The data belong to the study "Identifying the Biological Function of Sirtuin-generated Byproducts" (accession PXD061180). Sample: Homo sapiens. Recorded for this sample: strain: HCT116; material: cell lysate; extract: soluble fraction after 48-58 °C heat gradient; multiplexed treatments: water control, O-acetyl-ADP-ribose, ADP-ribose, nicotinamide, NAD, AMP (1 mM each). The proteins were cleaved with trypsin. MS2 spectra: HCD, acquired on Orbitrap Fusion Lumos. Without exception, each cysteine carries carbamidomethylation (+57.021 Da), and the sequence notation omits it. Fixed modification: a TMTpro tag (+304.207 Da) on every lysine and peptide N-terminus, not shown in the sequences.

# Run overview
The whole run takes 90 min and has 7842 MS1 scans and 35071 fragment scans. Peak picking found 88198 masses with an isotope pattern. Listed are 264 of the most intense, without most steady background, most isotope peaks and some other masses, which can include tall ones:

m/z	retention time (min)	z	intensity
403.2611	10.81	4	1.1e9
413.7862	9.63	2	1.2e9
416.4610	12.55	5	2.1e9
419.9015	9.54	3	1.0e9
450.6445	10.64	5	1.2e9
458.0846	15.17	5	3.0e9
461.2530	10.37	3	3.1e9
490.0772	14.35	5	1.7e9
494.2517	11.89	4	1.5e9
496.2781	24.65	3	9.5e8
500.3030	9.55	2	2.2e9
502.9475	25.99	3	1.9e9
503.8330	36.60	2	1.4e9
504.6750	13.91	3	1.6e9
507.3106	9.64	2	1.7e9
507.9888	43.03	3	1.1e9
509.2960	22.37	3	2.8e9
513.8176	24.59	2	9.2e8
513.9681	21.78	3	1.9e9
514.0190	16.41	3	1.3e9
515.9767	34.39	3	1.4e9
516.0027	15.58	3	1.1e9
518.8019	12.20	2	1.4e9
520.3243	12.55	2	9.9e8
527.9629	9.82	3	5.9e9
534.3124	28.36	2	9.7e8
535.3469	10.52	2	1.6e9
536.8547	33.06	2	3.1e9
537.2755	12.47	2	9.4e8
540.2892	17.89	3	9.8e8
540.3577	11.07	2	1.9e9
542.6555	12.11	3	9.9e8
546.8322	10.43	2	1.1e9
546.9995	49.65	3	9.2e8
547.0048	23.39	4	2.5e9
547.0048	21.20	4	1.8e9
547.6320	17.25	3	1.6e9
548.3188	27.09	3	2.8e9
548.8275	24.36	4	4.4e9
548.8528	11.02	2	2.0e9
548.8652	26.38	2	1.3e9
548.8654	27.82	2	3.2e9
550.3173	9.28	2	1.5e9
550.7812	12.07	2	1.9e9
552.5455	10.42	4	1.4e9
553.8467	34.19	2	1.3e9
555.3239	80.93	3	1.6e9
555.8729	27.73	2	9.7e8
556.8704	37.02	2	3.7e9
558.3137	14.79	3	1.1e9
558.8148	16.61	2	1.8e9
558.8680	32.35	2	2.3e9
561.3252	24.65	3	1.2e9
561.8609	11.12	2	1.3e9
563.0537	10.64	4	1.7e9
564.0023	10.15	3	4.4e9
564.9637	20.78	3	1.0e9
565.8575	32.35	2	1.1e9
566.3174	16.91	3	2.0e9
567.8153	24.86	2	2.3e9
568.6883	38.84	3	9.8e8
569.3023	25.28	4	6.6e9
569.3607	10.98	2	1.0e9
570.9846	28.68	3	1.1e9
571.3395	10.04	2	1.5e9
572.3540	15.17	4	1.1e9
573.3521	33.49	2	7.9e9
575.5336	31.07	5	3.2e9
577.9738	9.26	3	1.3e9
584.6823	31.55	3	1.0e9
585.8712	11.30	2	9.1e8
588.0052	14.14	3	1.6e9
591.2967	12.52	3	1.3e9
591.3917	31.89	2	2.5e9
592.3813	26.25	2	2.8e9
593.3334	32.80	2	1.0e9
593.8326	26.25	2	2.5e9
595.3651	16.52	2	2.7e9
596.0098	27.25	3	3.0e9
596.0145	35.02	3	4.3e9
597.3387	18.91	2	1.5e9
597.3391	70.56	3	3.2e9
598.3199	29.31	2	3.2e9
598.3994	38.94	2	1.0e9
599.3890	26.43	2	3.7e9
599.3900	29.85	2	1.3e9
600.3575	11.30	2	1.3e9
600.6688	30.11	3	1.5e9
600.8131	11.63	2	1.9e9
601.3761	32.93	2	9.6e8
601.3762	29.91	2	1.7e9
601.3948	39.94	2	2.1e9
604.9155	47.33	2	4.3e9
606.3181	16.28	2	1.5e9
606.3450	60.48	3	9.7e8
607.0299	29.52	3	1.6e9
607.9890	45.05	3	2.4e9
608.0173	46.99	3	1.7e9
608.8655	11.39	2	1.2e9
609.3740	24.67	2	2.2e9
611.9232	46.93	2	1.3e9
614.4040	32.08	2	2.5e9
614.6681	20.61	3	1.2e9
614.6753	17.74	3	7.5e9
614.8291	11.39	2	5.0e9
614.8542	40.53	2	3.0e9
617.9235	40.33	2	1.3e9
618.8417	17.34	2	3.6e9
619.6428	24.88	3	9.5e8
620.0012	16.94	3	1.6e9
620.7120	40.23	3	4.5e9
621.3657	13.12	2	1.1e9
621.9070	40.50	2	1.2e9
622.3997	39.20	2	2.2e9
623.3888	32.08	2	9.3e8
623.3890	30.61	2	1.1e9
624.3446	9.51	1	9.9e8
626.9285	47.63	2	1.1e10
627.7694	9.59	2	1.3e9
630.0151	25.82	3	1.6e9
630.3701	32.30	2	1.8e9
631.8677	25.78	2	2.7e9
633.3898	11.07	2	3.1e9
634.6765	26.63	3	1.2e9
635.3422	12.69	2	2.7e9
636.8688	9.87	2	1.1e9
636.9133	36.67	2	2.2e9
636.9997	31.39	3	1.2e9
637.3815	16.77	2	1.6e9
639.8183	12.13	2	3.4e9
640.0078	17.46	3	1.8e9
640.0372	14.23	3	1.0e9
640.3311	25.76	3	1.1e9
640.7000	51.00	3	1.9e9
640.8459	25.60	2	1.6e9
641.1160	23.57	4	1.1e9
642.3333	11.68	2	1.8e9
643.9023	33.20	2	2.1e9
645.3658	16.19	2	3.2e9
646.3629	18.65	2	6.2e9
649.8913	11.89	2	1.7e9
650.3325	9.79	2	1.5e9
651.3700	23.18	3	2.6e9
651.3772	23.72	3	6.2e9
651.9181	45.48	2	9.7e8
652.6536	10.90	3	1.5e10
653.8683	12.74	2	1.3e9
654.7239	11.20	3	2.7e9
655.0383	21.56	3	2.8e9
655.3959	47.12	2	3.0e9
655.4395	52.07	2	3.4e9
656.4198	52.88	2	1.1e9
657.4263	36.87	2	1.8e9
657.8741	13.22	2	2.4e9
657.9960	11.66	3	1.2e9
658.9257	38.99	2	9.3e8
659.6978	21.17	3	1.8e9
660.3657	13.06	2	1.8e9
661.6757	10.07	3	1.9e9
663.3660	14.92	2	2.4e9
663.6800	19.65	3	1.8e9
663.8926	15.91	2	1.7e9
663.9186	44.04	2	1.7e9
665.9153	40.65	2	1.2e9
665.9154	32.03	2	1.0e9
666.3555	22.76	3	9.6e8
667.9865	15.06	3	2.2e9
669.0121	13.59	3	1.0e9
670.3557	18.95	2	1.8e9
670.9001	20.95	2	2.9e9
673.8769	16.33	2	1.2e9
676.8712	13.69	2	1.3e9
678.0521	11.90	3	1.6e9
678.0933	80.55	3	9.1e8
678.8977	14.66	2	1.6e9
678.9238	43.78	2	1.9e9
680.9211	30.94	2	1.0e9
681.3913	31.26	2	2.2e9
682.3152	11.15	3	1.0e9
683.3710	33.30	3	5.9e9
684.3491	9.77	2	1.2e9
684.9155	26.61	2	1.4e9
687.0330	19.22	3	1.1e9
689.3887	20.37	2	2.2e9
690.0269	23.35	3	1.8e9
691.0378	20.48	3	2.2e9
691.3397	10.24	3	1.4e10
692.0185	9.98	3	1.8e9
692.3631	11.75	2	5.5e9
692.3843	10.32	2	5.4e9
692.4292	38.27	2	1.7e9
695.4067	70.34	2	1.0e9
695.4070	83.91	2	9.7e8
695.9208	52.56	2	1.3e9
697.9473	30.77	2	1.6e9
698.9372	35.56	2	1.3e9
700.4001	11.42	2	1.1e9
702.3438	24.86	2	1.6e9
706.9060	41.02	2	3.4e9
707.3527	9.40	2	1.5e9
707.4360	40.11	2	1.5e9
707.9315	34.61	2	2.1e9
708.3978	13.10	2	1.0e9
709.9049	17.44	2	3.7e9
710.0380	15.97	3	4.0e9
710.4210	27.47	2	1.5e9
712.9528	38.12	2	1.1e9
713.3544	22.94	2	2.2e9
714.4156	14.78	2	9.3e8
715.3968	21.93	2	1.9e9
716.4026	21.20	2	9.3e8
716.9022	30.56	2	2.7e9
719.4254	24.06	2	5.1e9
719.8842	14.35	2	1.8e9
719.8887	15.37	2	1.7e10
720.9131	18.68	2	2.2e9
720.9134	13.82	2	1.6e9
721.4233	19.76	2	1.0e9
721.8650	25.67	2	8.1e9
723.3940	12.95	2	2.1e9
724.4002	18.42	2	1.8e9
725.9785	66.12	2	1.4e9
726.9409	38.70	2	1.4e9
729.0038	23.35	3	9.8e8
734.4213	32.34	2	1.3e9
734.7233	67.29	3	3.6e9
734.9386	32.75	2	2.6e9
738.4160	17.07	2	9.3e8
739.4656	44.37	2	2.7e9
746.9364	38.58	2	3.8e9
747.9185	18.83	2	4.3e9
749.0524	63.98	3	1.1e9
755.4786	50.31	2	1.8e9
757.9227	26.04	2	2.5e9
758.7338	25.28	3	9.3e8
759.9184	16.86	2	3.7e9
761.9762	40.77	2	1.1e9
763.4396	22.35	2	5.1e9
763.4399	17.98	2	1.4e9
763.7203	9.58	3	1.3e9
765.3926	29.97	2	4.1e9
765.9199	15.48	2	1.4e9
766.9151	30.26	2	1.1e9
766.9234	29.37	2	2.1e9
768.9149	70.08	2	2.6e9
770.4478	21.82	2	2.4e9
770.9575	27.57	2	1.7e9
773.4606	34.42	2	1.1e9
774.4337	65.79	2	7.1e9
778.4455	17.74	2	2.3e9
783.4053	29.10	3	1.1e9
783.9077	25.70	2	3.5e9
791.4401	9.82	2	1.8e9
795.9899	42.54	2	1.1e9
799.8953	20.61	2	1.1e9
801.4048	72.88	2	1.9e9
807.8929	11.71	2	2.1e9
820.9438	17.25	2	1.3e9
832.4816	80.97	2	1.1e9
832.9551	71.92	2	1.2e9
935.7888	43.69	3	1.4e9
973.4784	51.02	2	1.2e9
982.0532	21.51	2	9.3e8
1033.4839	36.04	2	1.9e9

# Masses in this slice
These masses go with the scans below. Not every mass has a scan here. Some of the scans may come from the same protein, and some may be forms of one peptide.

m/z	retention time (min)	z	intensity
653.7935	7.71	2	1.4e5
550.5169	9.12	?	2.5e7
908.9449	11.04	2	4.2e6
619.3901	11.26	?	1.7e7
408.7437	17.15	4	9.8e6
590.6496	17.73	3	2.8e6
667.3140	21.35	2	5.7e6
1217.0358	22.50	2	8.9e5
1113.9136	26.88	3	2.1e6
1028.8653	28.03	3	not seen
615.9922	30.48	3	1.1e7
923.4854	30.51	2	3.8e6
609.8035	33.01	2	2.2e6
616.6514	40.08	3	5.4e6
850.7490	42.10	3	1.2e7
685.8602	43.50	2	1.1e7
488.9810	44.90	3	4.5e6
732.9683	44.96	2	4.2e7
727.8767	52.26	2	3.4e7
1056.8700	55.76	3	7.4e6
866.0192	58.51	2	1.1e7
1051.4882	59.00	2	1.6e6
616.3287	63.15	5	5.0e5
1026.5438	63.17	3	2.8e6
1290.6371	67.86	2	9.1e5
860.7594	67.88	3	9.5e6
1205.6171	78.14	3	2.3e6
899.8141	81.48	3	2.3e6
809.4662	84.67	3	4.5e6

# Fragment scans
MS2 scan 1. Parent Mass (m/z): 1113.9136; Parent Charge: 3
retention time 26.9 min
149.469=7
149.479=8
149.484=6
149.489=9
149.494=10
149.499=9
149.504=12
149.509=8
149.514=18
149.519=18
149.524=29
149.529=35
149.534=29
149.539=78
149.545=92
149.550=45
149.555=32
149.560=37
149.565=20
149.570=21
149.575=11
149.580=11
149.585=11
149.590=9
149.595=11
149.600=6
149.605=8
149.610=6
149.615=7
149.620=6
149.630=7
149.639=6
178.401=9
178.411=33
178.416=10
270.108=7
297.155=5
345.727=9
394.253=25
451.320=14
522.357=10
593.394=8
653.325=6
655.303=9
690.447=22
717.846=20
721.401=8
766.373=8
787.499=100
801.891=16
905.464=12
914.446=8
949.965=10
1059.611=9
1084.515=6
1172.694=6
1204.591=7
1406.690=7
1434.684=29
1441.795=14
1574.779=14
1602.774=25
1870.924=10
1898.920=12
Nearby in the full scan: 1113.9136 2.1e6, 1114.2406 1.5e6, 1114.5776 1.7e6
Rank 1: DRAEEPMATEPAPAGAPGDLGSQPPAAK (prob. 99%)
From: Clustered mitochondria protein homolog (CLUH, O75153)
Fragment matches:
ion	m/z
y1	451.320
y2	522.357
y3	593.394
y4	690.447
y4++	345.727
y5	787.499
y5++	394.253
y8	1059.611
y9	1172.694
y12	1441.795
y12++	721.401
b5	905.464
b8	1204.591
b9++	653.325
b10	1434.684
b10++	717.846
b11++	766.373
b12	1602.774
b12++	801.891
b15++	914.446
b16	1898.920
b16++	949.965
b19++	1084.515
a10	1406.690
a12	1574.779
a16	1870.924
internal-PGD	270.108
internal-APAG	297.155

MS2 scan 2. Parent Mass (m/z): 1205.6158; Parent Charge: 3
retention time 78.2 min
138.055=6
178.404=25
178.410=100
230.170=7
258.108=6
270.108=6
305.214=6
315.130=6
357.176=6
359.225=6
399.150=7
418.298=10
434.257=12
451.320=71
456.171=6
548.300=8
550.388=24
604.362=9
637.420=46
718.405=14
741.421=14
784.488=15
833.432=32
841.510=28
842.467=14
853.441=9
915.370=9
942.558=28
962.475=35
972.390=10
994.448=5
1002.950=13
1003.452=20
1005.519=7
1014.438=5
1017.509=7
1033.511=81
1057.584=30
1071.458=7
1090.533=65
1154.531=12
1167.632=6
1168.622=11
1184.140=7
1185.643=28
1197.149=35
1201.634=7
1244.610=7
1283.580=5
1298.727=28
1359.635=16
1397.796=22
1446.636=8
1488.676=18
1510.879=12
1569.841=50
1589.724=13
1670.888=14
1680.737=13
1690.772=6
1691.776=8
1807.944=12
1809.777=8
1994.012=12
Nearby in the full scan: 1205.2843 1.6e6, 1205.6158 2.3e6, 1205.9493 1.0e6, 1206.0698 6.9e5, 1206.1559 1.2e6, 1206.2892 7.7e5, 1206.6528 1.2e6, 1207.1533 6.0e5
Rank 1: ENGLDEAGPGDETTGQEVIVIQDTGFSVK with an M+1 precursor (prob. 98%)
From: Clustered mitochondria protein homolog (CLUH, O75153)
Fragment matches:
ion	m/z
y1	451.320
y2	550.388
y3	637.420
y4	784.488
y5	841.510
y6	942.558
y7	1057.584
y8	1185.643
y9	1298.727
y10	1397.796
y11	1510.879
b1	434.257
b2	548.300
b4	718.405
b5	833.432
b6	962.475
b7	1033.511
b8	1090.533
b10	1244.610
b11	1359.635
b12	1488.676
b13	1589.724
b14	1690.772
y8-H2O	1167.632
y8-NH3	1168.622
a7	1005.519
internal-QE	258.108
internal-PGD	270.108
internal-GQE	315.130
internal-QEV	357.176
internal-PGDE	399.150
tag ion	305.214
b14 isotope	1691.776

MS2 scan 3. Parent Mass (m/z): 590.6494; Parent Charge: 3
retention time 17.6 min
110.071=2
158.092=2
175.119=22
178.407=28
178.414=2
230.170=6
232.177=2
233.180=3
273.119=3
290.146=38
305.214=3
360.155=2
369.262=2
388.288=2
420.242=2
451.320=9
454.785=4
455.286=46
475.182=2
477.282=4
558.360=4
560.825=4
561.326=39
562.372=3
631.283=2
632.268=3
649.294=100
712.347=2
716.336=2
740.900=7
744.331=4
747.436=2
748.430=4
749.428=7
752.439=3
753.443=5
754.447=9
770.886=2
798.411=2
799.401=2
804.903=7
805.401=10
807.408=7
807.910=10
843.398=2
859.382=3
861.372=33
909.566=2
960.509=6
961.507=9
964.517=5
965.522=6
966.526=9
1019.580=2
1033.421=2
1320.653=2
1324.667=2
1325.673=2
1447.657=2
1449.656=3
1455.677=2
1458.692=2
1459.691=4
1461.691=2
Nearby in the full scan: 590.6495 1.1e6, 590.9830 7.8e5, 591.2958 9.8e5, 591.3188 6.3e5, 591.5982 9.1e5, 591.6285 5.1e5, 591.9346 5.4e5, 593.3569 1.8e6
Rank 1: KGDPDPFDDR (prob. 99%)
From: DDB1- and CUL4-associated factor 1 (DCAF1, Q9Y4B6)
Fragment matches:
ion	m/z
y1	175.119
y2	290.146
y5	649.294
y7	861.372
y9	1033.421
b1++	369.262
b3	909.566
b3++	455.286
b5++	561.326
b8++	740.900
b9++	798.411
y1-NH3	158.092
y2-NH3	273.119
y5-H2O	631.283
y5-NH3	632.268
internal-DPF	360.155
internal-DPFD	475.182
tag ion	305.214

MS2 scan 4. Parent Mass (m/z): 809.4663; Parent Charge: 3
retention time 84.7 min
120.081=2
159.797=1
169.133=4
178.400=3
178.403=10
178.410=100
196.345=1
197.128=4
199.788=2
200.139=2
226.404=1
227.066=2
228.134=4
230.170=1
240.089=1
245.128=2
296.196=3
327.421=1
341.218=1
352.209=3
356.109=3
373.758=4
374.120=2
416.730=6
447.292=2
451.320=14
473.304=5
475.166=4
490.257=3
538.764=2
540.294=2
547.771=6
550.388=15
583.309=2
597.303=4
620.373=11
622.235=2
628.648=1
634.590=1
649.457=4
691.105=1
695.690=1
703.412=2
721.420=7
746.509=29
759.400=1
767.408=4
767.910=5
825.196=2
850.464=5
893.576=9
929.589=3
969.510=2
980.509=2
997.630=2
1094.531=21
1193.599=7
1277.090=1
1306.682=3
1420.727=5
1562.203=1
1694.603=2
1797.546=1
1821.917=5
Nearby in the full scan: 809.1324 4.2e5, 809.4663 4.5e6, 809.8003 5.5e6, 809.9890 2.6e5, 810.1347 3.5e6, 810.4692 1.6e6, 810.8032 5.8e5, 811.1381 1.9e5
Rank 1: PAFTEEDVLNIFPVVK (prob. 99%)
From: Clustered mitochondria protein homolog (CLUH, O75153)
Fragment matches:
ion	m/z
y1	451.320
y2	550.388
y3	649.457
y4	746.509
y4++	373.758
y5	893.576
y5++	447.292
b2	473.304
b3	620.373
b4	721.420
b5	850.464
b7	1094.531
b8	1193.599
b9	1306.682
b10	1420.727
b4-H2O	703.412
internal-PVV	296.196
internal-LNI	341.218
internal-EED-H2O	356.109
internal-EED	374.120
internal-TEED	475.166
F immonium	120.081

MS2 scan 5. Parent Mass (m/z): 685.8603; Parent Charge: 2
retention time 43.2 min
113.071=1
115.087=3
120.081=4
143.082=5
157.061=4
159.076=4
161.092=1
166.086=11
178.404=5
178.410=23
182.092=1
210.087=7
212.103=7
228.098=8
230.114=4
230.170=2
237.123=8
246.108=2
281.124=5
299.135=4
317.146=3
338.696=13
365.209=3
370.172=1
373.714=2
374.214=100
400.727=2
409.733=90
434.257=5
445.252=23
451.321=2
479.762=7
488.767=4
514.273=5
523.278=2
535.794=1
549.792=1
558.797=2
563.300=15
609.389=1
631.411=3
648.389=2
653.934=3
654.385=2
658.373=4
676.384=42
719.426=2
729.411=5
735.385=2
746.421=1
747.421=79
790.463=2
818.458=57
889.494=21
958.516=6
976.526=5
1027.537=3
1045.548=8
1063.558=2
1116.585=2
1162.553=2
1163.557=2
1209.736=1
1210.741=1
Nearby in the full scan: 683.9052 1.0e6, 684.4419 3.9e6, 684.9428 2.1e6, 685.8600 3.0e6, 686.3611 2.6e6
Rank 1: EELAAASSAAF (prob. 99%)
From: Serine/threonine-protein kinase N1 (PKN1, Q16512)
Fragment matches:
ion	m/z
y1	166.086
y2	237.123
b1	434.257
b2	563.300
b3	676.384
b4	747.421
b5	818.458
b6	889.494
b7	976.526
b8	1063.558
b3-H2O	658.373
b4-H2O	729.411
b7-H2O	958.516
b8-H2O	1045.548
b9-H2O	1116.585
a3	648.389
a4	719.426
a5	790.463
internal-AA-CO	115.087
internal-AA	143.082
internal-AS	159.076
internal-AAS-H2O	212.103
internal-ASS-H2O	228.098
internal-AAS	230.114
internal-ASS	246.108
internal-AASS	317.146
F immonium	120.081

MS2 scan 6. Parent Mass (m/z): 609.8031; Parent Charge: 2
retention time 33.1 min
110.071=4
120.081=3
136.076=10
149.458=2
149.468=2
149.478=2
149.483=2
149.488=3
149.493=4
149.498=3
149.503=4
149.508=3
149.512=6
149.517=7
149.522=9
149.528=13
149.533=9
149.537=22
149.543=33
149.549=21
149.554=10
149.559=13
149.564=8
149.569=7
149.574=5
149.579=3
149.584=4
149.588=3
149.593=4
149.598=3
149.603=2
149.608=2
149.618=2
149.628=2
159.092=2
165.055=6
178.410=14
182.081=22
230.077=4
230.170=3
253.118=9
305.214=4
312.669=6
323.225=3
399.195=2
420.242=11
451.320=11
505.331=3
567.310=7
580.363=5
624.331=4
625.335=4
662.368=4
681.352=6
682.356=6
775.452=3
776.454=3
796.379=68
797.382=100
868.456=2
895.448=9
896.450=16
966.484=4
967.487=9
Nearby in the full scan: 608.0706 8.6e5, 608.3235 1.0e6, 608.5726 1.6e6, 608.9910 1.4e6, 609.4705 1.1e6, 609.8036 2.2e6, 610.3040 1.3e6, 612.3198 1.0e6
Rank 1: DFGGDVAAY (prob. 99%)
From: Clustered mitochondria protein homolog (CLUH, O75153)
Fragment matches:
ion	m/z
y1	182.081
y2	253.118
b1	420.242
b2	567.310
b3	624.331
b4	681.352
b5	796.379
b6	895.448
b7	966.484
internal-GGD	230.077
F immonium	120.081
Y immonium	136.076
tag ion	305.214

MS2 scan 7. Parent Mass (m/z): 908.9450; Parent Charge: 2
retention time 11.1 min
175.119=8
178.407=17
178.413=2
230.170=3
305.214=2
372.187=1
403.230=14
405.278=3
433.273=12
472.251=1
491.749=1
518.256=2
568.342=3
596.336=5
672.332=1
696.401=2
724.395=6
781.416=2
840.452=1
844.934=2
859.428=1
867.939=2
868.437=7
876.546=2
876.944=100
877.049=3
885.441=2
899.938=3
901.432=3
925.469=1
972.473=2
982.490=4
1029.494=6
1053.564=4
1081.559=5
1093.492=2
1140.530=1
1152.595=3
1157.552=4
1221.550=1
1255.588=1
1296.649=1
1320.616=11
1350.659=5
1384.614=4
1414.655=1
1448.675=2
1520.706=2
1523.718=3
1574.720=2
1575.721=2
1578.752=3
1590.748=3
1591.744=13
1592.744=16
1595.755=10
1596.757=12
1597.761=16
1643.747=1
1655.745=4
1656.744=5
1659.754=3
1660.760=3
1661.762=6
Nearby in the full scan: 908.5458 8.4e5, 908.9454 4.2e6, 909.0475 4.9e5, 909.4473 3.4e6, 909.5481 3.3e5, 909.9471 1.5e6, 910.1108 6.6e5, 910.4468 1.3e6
Rank 1: QYQGSGGVAM(ox)DVER (prob. 99%)
From: Transmembrane protein 222 (TMEM222, Q9H0R3)
Fragment matches:
ion	m/z
y1	175.119
y3	403.230
y4	518.256
y11	1093.492
y12	1221.550
y13	1384.614
b1	433.273
b2	596.336
b3	724.395
b4	781.416
b6	925.469
b7	982.490
b8	1081.559
b9	1152.595
b11	1414.655
y6-CH4SO	672.332
y9-CH4SO	885.441
y10-CH4SO	972.473
y11-CH4SO	1029.494
y12-CH4SO	1157.552
y13-CH4SO	1320.616
b11-CH4SO	1350.659
a1	405.278
a2	568.342
a3	696.401
a8	1053.564
parent-CH4SO++	876.944
parent-H2O++	899.938
tag ion	305.214

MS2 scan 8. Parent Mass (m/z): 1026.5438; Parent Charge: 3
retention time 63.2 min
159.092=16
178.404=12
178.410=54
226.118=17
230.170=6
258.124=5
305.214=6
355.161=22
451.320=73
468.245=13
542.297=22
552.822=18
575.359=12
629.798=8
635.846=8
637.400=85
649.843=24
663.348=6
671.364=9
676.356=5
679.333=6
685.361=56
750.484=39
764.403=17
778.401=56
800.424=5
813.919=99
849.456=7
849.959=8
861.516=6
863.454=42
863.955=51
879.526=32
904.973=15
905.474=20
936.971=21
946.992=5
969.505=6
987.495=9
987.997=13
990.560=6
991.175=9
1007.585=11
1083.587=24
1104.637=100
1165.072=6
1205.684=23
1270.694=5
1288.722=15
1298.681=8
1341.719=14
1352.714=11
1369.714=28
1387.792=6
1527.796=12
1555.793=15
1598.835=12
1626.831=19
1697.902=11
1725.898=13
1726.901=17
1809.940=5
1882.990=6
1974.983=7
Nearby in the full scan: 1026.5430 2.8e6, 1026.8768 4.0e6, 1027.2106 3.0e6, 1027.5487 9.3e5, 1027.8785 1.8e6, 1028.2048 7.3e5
Rank 1: NRPPGAADNTAWAVM(ox)TPQELWK (prob. 99%)
From: Clustered mitochondria protein homolog (CLUH, O75153)
Fragment matches:
ion	m/z
y1	451.320
y2	637.400
y3	750.484
y4	879.526
y5	1007.585
y6	1104.637
y6++	552.822
y7	1205.684
y8	1352.714
b2	575.359
b8	1083.587
b8++	542.297
b10	1298.681
b10++	649.843
b11	1369.714
b11++	685.361
b12	1555.793
b12++	778.401
b13	1626.831
b13++	813.919
b14	1725.898
b14++	863.454
b15++	936.971
b16++	987.495
y4-H2O	861.516
y5-NH3	990.560
y8-CH4SO	1288.722
y9-CH4SO	1387.792
b11-H2O++	676.356
a11	1341.719
a12	1527.796
a13	1598.835
a14	1697.902
internal-PQ	226.118
internal-AW	258.124
internal-PQE	355.161
internal-PQEL	468.245
W immonium	159.092
tag ion	305.214
b14++ isotope	863.955
b16++ isotope	987.997
b14 isotope	1726.901

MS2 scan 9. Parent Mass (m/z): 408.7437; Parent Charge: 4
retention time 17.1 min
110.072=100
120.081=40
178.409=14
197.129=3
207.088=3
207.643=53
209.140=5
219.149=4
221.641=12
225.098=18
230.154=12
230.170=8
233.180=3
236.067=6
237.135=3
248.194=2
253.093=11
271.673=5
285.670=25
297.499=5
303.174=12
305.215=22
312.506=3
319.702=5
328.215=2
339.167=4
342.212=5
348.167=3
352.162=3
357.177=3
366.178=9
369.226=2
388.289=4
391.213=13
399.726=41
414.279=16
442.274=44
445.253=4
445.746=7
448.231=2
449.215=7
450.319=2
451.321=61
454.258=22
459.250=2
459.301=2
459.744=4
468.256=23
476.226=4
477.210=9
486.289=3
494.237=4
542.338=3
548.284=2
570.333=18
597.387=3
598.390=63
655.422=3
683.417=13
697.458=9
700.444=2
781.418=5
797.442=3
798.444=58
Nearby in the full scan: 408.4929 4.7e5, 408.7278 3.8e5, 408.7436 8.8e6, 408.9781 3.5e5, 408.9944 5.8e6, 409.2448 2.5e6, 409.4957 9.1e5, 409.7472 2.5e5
Rank 1: HQLDHVFK (prob. 99%)
From: Clustered mitochondria protein homolog (CLUH, O75153)
Fragment matches:
ion	m/z
y1	451.321
y2	598.390
y3	697.458
b1	442.274
b1++	221.641
b2	570.333
b2++	285.670
b3	683.417
b3++	342.212
b4	798.444
b4++	399.726
b5++	468.256
b5+++	312.506
b4-NH3	781.418
b4-NH3++	391.213
b5-H2O++	459.250
b5-NH3++	459.744
a1	414.279
a2	542.338
a3	655.422
internal-HV-CO	209.140
internal-DH-CO	225.098
internal-HV	237.135
internal-DH	253.093
internal-DHV	352.162
internal-QLD	357.177
internal-LDH	366.178
internal-QLDH	494.237
H immonium	110.072
F immonium	120.081
tag ion	305.215

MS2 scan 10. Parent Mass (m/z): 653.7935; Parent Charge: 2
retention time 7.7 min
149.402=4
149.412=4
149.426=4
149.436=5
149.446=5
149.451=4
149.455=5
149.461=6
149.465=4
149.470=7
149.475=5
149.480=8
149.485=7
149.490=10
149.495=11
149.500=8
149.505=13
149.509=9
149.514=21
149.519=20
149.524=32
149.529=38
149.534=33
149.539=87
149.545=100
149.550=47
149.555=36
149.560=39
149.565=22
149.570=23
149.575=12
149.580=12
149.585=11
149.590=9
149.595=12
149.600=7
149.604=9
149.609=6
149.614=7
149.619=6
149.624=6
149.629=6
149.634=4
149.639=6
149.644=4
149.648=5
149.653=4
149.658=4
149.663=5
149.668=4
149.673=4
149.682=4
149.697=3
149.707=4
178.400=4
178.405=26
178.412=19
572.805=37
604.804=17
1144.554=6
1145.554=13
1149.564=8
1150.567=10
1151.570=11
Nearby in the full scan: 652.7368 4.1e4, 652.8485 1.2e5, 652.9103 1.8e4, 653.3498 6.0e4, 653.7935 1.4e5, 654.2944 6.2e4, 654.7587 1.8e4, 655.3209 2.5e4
Rank 1: unidentified

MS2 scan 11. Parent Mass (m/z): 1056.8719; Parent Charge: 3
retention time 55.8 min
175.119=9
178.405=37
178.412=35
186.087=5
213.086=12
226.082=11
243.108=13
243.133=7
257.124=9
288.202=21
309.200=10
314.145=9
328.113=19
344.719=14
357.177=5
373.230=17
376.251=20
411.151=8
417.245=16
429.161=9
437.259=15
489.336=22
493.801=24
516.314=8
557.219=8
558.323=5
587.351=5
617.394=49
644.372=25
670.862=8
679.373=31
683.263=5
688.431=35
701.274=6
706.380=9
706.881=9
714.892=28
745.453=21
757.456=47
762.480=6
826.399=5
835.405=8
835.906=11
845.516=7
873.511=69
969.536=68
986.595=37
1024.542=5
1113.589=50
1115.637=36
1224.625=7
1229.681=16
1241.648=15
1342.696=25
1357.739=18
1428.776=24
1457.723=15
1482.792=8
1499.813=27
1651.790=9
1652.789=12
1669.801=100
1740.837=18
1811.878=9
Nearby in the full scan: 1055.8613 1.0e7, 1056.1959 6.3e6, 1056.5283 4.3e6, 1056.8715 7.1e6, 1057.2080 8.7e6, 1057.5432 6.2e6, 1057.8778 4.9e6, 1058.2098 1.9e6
Rank 1: ALQAGQLENQAAPDDTQGSPDLGAVELR (prob. 99%)
From: Serine/threonine-protein kinase N1 (PKN1, Q16512)
Fragment matches:
ion	m/z
y1	175.119
y2	288.202
y3	417.245
y4	516.314
y5	587.351
y6	644.372
y7	757.456
y9	969.536
y11	1113.589
y12	1241.648
y13	1342.696
y14	1457.723
y16	1669.801
y16++	835.405
y17	1740.837
y18	1811.878
b1	376.251
b2	489.336
b3	617.394
b4	688.431
b5	745.453
b6	873.511
b7	986.595
b8	1115.637
b9	1229.681
b10	1357.739
b11	1428.776
b12	1499.813
y12-NH3	1224.625
y16-H2O	1651.790
y16-NH3	1652.789
y16-H2O++	826.399
b12-NH3	1482.792
a6	845.516
internal-GQ	186.087
internal-PD	213.086
internal-NQ	243.108
internal-LE	243.133
internal-QAG	257.124
internal-NQA	314.145
internal-PDD	328.113
internal-LEN	357.177
internal-PDDT	429.161
internal-PDDTQ	557.219
y16++ isotope	835.906

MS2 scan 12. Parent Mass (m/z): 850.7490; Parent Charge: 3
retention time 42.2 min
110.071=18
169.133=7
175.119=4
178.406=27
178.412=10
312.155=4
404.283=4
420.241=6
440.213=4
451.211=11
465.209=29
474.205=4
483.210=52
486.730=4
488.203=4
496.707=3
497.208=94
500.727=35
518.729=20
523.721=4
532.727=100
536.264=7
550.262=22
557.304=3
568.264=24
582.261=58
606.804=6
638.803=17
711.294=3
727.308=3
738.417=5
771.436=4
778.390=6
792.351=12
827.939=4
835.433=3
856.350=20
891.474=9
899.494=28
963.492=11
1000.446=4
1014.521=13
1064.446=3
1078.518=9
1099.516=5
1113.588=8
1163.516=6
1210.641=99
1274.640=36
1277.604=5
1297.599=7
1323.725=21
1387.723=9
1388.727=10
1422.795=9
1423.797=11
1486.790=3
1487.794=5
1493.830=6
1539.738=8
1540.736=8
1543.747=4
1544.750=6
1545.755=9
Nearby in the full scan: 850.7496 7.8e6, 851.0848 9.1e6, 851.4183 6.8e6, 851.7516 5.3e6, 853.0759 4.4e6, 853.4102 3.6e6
Rank 1: DCM(ox)EHAVLPVDGATLAEVM(ox)R (prob. 99%)
From: Clustered mitochondria protein homolog (CLUH, O75153)
Fragment matches:
ion	m/z
y1	175.119
y4	550.262
y7	835.433
y9	963.492
y10	1078.518
y12	1274.640
y13	1387.723
y14	1486.790
b1	420.241
b3	727.308
b4	856.350
b5++	497.208
b6	1064.446
b6++	532.727
b7	1163.516
b7++	582.261
b8++	638.803
y5-CH4SO	557.304
y7-CH4SO	771.436
y9-CH4SO	899.494
y10-CH4SO	1014.521
y11-CH4SO	1113.588
y12-CH4SO	1210.641
y13-CH4SO	1323.725
y14-CH4SO	1422.795
y15-CH4SO	1493.830
b4-CH4SO	792.351
b5-H2O++	488.203
b6-CH4SO	1000.446
b6-H2O++	523.721
b7-CH4SO	1099.516
internal-PVD	312.155
internal-PVDGA	440.213
H immonium	110.071
y13 isotope	1388.727
y14-CH4SO isotope	1423.797
y14 isotope	1487.794

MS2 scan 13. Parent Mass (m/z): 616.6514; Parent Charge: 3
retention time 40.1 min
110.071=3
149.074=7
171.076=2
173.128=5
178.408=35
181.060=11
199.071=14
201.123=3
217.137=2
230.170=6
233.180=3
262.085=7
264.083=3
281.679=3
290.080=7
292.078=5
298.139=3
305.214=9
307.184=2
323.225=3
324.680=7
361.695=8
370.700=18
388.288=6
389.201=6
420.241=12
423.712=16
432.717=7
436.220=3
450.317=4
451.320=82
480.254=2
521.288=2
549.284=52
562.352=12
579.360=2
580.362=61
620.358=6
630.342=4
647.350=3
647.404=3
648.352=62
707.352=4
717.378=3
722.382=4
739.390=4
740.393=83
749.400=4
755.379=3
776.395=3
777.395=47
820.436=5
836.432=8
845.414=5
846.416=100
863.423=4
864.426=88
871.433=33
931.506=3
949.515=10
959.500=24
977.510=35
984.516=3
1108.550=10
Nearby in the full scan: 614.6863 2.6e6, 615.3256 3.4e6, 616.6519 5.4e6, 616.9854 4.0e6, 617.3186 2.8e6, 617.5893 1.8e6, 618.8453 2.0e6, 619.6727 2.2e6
Rank 1: DEVESLMCEK (prob. 99%)
From: Serine/threonine-protein kinase N1 (PKN1, Q16512)
Fragment matches:
ion	m/z
y1	451.320
y2	580.362
y3	740.393
y3++	370.700
y4	871.433
y4++	436.220
y5	984.516
b1	420.241
b2	549.284
b3	648.352
b4	777.395
b5	864.426
b6	977.510
b7	1108.550
y2-H2O	562.352
y2-H2O++	281.679
y3-H2O	722.382
y3-H2O++	361.695
b3-H2O	630.342
b5-H2O	846.416
b6-H2O	959.500
a2	521.288
a3	620.358
a4	749.400
a5	836.432
a6	949.515
internal-SL-CO	173.128
internal-SL	201.123
internal-CE-CO	262.085
internal-MC-CO	264.083
internal-CE	290.080
internal-MC	292.078
tag ion	305.214

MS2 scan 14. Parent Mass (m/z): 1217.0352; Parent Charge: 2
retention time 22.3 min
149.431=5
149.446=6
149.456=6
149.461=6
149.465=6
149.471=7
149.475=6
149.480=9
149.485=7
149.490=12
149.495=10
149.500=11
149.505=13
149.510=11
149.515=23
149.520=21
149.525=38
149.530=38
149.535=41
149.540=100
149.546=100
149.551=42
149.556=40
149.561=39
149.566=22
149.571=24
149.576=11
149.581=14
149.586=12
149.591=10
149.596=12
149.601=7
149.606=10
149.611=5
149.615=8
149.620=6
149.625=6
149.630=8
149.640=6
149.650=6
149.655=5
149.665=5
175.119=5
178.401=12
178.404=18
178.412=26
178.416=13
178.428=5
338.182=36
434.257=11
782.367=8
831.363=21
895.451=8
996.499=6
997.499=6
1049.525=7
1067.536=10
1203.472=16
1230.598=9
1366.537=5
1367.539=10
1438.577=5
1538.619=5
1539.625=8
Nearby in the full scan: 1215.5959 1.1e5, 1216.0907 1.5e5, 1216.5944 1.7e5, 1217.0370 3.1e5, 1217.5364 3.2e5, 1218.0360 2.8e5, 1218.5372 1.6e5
Rank 1: ESCTITAYPCDSYQDYR (prob. 90%)
From: Lipase member H (LIPH, Q8WWY8)
Fragment matches:
ion	m/z
y1	175.119
y2	338.182
y6	831.363
y9	1203.472
y10	1366.537
y12	1538.619
b1	434.257
b4	782.367
b5	895.451
b6	996.499
b7	1067.536
b8	1230.598
b7-H2O	1049.525
b6 isotope	997.499
y12 isotope	1539.625

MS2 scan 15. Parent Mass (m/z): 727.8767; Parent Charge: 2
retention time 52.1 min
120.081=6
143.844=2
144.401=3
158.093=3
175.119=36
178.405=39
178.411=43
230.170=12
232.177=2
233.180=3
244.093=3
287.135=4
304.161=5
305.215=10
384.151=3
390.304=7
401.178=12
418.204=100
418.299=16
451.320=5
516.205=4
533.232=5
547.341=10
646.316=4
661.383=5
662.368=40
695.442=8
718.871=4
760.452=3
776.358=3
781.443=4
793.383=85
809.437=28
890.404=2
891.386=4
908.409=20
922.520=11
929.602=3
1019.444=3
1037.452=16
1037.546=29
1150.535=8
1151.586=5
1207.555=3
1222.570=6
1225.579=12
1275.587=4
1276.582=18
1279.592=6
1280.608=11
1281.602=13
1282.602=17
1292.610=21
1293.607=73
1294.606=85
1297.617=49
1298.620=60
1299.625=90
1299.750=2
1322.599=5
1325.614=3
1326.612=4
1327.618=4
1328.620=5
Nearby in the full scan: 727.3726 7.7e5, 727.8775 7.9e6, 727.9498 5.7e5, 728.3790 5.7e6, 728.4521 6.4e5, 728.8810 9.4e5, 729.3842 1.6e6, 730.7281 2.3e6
Rank 1: LEDFLDNER (prob. 99%)
From: Serine/threonine-protein kinase N1 (PKN1, Q16512)
Fragment matches:
ion	m/z
y1	175.119
y2	304.161
y3	418.204
y4	533.232
y5	646.316
y6	793.383
y7	908.409
y8	1037.452
b1	418.299
b2	547.341
b3	662.368
b4	809.437
b5	922.520
b6	1037.546
b7	1151.586
y1-NH3	158.093
y2-NH3	287.135
y3-NH3	401.178
y4-NH3	516.205
y6-NH3	776.358
y7-H2O	890.404
y7-NH3	891.386
y8-H2O	1019.444
a1	390.304
a4	781.443
parent-H2O++	718.871
internal-NE	244.093
F immonium	120.081
tag ion	305.215

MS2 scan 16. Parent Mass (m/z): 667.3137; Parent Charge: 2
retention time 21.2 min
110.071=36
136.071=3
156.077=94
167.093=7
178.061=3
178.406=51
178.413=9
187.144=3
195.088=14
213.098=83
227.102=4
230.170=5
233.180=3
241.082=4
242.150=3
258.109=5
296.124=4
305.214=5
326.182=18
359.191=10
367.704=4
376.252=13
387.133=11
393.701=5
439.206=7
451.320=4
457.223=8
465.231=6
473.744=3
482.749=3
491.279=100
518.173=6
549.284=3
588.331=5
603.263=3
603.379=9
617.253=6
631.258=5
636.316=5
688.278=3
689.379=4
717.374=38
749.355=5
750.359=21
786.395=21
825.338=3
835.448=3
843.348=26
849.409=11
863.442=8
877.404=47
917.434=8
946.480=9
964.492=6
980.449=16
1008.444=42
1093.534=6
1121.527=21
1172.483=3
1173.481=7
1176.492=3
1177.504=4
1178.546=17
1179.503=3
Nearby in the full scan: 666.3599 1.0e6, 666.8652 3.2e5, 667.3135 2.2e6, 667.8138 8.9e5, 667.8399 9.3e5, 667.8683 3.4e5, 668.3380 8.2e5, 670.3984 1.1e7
Rank 1: ADPECMLGH (prob. 99%)
From: DDB1- and CUL4-associated factor 1 (DCAF1, Q9Y4B6)
Fragment matches:
ion	m/z
y1	156.077
y2	213.098
y3	326.182
y4	457.223
y5	617.253
y7	843.348
b1	376.252
b2	491.279
b3	588.331
b4	717.374
b5	877.404
b6	1008.444
b7	1121.527
b8	1178.546
y2-H2O	195.088
y7-H2O	825.338
a4	689.379
a5	849.409
a6	980.449
a7	1093.534
internal-PE	227.102
internal-PEC	387.133
internal-PECM	518.173
internal-PECML	631.258
internal-PECMLG	688.278
H immonium	110.071
tag ion	305.214

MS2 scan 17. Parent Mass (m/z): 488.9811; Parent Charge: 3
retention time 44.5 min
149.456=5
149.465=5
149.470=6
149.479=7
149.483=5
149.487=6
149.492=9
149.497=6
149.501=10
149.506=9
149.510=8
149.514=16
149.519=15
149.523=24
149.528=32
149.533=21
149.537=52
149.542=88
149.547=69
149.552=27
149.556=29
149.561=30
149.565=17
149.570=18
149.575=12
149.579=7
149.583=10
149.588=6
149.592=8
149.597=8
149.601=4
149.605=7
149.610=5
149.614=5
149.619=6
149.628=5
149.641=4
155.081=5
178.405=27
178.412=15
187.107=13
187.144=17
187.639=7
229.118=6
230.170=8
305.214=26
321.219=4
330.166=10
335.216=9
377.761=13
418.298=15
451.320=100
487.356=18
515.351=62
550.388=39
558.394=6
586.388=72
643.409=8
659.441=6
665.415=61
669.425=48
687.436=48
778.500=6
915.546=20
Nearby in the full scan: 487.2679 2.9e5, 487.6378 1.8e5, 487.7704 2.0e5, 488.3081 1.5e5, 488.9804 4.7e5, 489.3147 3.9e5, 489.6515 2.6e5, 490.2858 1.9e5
Rank 1: PIATIDVK (prob. 99%)
From: DDB1- and CUL4-associated factor 1 (DCAF1, Q9Y4B6)
Fragment matches:
ion	m/z
y1	451.320
y2	550.388
y3	665.415
y4	778.500
b2	515.351
b3	586.388
b4	687.436
b6	915.546
b4-H2O	669.425
a2	487.356
a3	558.394
a4	659.441
internal-TID	330.166
tag ion	305.214

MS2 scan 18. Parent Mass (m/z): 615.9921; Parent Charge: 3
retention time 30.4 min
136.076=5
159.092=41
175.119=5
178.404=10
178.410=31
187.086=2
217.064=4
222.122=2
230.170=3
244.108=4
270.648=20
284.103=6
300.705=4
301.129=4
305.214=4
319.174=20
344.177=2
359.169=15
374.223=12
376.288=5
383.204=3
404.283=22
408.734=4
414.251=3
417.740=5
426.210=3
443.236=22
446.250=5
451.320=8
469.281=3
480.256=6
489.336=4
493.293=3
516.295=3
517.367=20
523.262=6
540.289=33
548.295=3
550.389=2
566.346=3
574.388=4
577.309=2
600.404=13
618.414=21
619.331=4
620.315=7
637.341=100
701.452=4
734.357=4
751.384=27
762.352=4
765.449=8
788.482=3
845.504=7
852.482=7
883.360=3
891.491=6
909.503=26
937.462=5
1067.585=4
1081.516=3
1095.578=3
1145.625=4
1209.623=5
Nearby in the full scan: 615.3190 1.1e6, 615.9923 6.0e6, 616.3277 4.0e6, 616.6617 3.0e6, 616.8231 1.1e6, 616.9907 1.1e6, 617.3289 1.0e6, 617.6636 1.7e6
Rank 1: VLTM(ox)SGWNPPPGNR (prob. 99%)
From: Clustered mitochondria protein homolog (CLUH, O75153)
Fragment matches:
ion	m/z
y1	175.119
y4	443.236
y4++	222.122
y5	540.289
y5++	270.648
y6	637.341
y6++	319.174
y7	751.384
y8	937.462
y10	1081.516
b1	404.283
b2	517.367
b3	618.414
b4	765.449
b5	852.482
b6	909.503
b7	1095.578
b8	1209.623
y4-NH3	426.210
y5-NH3	523.262
y6-NH3	620.315
y7-NH3	734.357
b3-H2O	600.404
b4-CH4SO	701.452
b5-CH4SO	788.482
b6-CH4SO	845.504
b6-H2O	891.491
b8-CH4SO	1145.625
a1	376.288
a7	1067.585
internal-GW	244.108
internal-WN	301.129
W immonium	159.092
tag ion	305.214

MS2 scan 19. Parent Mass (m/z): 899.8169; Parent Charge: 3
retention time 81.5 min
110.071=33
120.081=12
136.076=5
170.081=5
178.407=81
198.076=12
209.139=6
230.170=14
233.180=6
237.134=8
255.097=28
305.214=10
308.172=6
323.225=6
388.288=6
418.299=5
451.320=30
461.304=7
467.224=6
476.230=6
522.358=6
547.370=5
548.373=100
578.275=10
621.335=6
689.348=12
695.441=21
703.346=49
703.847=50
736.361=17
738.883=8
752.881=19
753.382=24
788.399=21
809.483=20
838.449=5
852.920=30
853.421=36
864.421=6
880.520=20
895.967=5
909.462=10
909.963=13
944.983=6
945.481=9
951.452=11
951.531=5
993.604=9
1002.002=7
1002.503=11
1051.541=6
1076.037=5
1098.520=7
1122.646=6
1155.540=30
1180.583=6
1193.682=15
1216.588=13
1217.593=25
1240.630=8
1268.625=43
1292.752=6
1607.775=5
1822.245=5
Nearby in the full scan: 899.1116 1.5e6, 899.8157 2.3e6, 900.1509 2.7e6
Rank 1: GVCDQSFGIHVAELANFPK (prob. 99%)
From: DNA mismatch repair protein Msh2 (MSH2, P43246)
Fragment matches:
ion	m/z
y1	451.320
y2	548.373
y3	695.441
y4	809.483
y5	880.520
y6	993.604
y7	1122.646
y8	1193.682
y9	1292.752
b2	461.304
b3	621.335
b4	736.361
b5	864.421
b6	951.452
b7	1098.520
b8	1155.540
b9	1268.625
b10++	703.346
b11++	752.881
b12++	788.399
b13++	852.920
b14++	909.462
b15++	944.983
b16++	1002.002
a9	1240.630
internal-HV-CO	209.139
internal-HV	237.134
internal-GIH	308.172
H immonium	110.071
F immonium	120.081
tag ion	305.214
b10++ isotope	703.847
b11++ isotope	753.382
b13++ isotope	853.421
b14++ isotope	909.963
b15++ isotope	945.481
b16++ isotope	1002.503

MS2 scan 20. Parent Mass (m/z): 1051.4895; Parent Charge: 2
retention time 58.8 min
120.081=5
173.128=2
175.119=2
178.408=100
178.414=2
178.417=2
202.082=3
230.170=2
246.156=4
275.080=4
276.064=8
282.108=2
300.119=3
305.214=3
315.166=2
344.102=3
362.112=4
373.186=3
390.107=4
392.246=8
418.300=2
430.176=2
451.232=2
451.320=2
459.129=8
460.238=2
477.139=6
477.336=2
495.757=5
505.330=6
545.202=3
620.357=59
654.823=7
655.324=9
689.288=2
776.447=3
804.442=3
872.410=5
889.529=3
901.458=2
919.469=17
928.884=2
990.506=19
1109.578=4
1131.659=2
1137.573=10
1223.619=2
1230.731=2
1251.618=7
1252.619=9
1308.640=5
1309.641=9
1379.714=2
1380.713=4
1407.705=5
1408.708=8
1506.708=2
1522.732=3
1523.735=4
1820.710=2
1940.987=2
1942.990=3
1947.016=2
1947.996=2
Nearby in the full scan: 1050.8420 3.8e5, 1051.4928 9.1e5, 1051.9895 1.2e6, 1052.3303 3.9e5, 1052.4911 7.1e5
Rank 1: SLDPSDAFNGVDCNSLS (prob. 99%)
From: Clustered mitochondria protein homolog (CLUH, O75153)
Fragment matches:
ion	m/z
b1	392.246
b2	505.330
b3	620.357
b5	804.442
b6	919.469
b7	990.506
b8	1137.573
b9	1251.618
b10	1308.640
b11	1407.705
b12	1522.732
b6-H2O	901.458
a2	477.336
a5	776.447
a8	1109.578
a9	1223.619
a11	1379.714
internal-DPS-H2O	282.108
internal-DPS	300.119
internal-NSL	315.166
internal-CNS-H2O	344.102
internal-CNS	362.112
internal-DCN	390.107
internal-DCNS	477.139
F immonium	120.081
tag ion	305.214
b9 isotope	1252.619
b11 isotope	1408.708
b12 isotope	1523.735

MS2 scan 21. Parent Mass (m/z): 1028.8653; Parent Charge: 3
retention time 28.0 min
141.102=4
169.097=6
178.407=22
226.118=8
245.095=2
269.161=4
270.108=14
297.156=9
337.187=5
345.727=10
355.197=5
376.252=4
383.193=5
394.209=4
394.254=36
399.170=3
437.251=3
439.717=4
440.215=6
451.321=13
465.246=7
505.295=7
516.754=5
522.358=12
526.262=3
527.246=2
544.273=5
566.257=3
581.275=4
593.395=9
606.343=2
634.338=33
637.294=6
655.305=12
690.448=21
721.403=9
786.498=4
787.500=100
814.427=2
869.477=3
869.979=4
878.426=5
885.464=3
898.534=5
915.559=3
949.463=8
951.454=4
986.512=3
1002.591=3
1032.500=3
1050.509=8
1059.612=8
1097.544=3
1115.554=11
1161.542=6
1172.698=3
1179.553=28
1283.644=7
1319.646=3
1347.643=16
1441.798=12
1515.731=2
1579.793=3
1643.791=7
Relative to scan 1, the neutral mass is about 255.14 Da lighter. Recurring here: that scan's y4, y4++, y5, y5++, y8, y9, y12 and y12++. Moved by the same mass: scan 1's b8 to 949.463 (b6 here), b10 to 1179.553 (b8 here), b12 to 1347.643 (b10 here), b16 to 1643.791 (b14 here).
Rank 1: AEEPM(ox)ATEPAPAGAPGDLGSQPPAAK (prob. 99%)
From: Clustered mitochondria protein homolog (CLUH, O75153)
Fragment matches:
ion	m/z
y1	451.321
y2	522.358
y3	593.395
y4	690.448
y4++	345.727
y5	787.500
y5++	394.254
y6	915.559
y7	1002.591
y8	1059.612
y9	1172.698
y12	1441.798
y12++	721.403
y16++	869.477
b1	376.252
b2	505.295
b3	634.338
b5	878.426
b6	949.463
b7	1050.509
b8	1179.553
b10	1347.643
b12	1515.731
b14	1643.791
y6-NH3	898.534
b5-CH4SO	814.427
b6-CH4SO	885.464
b7-CH4SO	986.512
b7-H2O	1032.500
b8-CH4SO	1115.554
b8-H2O	1161.542
b10-CH4SO	1283.644
b14-CH4SO	1579.793
a3	606.343
a10	1319.646
internal-PA-CO	141.102
internal-PA	169.097
internal-QP	226.118
internal-PM(ox)	245.095
internal-PGD	270.108
internal-APAG	297.156
internal-PAPA	337.187
internal-PGDL	383.193
internal-QPPA	394.209
internal-PGDLG	440.215
internal-PAPAGA	465.246
internal-PGDLGS	527.246
y16++ isotope	869.979

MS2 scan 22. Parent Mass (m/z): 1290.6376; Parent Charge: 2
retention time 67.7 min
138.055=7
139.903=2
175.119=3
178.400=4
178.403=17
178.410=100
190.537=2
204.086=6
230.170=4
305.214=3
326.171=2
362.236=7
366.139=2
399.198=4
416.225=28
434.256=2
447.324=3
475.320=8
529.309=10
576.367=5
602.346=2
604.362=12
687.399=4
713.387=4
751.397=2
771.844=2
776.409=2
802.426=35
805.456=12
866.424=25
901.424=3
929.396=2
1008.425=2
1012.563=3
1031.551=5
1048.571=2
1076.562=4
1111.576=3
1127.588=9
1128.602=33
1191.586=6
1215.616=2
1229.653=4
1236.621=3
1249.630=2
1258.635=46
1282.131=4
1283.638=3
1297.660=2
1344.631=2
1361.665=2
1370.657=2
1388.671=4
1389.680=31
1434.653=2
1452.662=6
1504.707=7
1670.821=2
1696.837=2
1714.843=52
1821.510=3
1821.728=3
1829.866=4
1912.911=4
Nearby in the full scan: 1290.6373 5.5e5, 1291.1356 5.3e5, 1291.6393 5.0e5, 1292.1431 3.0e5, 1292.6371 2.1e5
Rank 1: GLEM(ox)DPIDCTPPEYILPGSR (prob. 99%)
From: Clustered mitochondria protein homolog (CLUH, O75153)
Fragment matches:
ion	m/z
y1	175.119
y4	416.225
y5	529.309
y7	805.456
y9	1031.551
y10	1128.602
y11	1229.653
y12	1389.680
y13	1504.707
y15	1714.843
y16	1829.866
b1	362.236
b2	475.320
b3	604.362
b4	751.397
b5	866.424
b7	1076.562
b8	1191.586
b10	1452.662
y4-NH3	399.198
y10-NH3	1111.576
y15-H2O	1696.837
y17-CH4SO	1912.911
b4-CH4SO	687.399
b5-CH4SO	802.426
b7-CH4SO	1012.563
b8-CH4SO	1127.588
b10-CH4SO	1388.671
b10-H2O	1434.653
a2	447.324
a3	576.367
a7	1048.571
parent-CH4SO++	1258.635
parent-NH3++	1282.131
internal-DPI	326.171
internal-PPEYIL	713.387
tag ion	305.214

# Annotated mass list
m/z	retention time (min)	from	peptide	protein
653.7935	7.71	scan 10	unassigned	-
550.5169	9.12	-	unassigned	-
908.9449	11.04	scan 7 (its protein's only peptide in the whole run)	QYQGSGGVAM(ox)DVER	TMEM222 (rests on one peptide)
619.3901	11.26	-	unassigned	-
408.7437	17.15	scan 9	HQLDHVFK	CLUH
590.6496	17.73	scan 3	KGDPDPFDDR	DCAF1
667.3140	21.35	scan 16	ADPECMLGH	DCAF1
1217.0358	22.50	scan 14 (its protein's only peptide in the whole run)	ESCTITAYPCDSYQDYR	LIPH (rests on one peptide)
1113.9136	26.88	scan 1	DRAEEPMATEPAPAGAPGDLGSQPPAAK	CLUH
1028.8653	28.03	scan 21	AEEPM(ox)ATEPAPAGAPGDLGSQPPAAK	CLUH
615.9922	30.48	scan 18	VLTM(ox)SGWNPPPGNR	CLUH
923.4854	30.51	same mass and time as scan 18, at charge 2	VLTM(ox)SGWNPPPGNR	CLUH
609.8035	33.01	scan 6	DFGGDVAAY	CLUH
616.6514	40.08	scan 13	DEVESLMCEK	PKN1
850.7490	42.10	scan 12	DCM(ox)EHAVLPVDGATLAEVM(ox)R	CLUH
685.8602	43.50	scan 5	EELAAASSAAF	PKN1
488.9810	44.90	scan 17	PIATIDVK	DCAF1
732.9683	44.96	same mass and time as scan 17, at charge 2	PIATIDVK	DCAF1
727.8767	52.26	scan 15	LEDFLDNER	PKN1
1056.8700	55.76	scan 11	ALQAGQLENQAAPDDTQGSPDLGAVELR	PKN1
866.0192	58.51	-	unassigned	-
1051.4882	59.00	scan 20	SLDPSDAFNGVDCNSLS	CLUH
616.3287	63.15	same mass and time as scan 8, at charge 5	NRPPGAADNTAWAVM(ox)TPQELWK	CLUH
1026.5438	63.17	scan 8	NRPPGAADNTAWAVM(ox)TPQELWK	CLUH
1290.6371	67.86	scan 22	GLEM(ox)DPIDCTPPEYILPGSR	CLUH
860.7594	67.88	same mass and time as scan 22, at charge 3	GLEM(ox)DPIDCTPPEYILPGSR	CLUH
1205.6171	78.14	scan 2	ENGLDEAGPGDETTGQEVIVIQDTGFSVK with an M+1 precursor	CLUH
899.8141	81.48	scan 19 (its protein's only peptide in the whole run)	GVCDQSFGIHVAELANFPK	MSH2 (rests on one peptide)
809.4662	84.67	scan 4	PAFTEEDVLNIFPVVK	CLUH

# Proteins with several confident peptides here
- Scans 1, 2, 4, 6, 8, 9, 12, 18, 20, 21 and 22: 11 peptides of Clustered mitochondria protein homolog (CLUH, O75153). These scans cover residues 23-51, 141-157, 176-195, 217-230, 438-446, 761-780, 803-810, 875-896, 954-969 and 1274-1301 of its 1309 residues.
- Scans 3, 16 and 17: 3 peptides of DDB1- and CUL4-associated factor 1 (DCAF1, Q9Y4B6). These scans cover residues 51-60, 65-73 and 1344-1351 of its 1507 residues.
- Scans 5, 11, 13 and 15: 4 peptides of Serine/threonine-protein kinase N1 (PKN1, Q16512). These scans cover residues 187-214, 290-300, 449-457 and 655-664 of its 942 residues.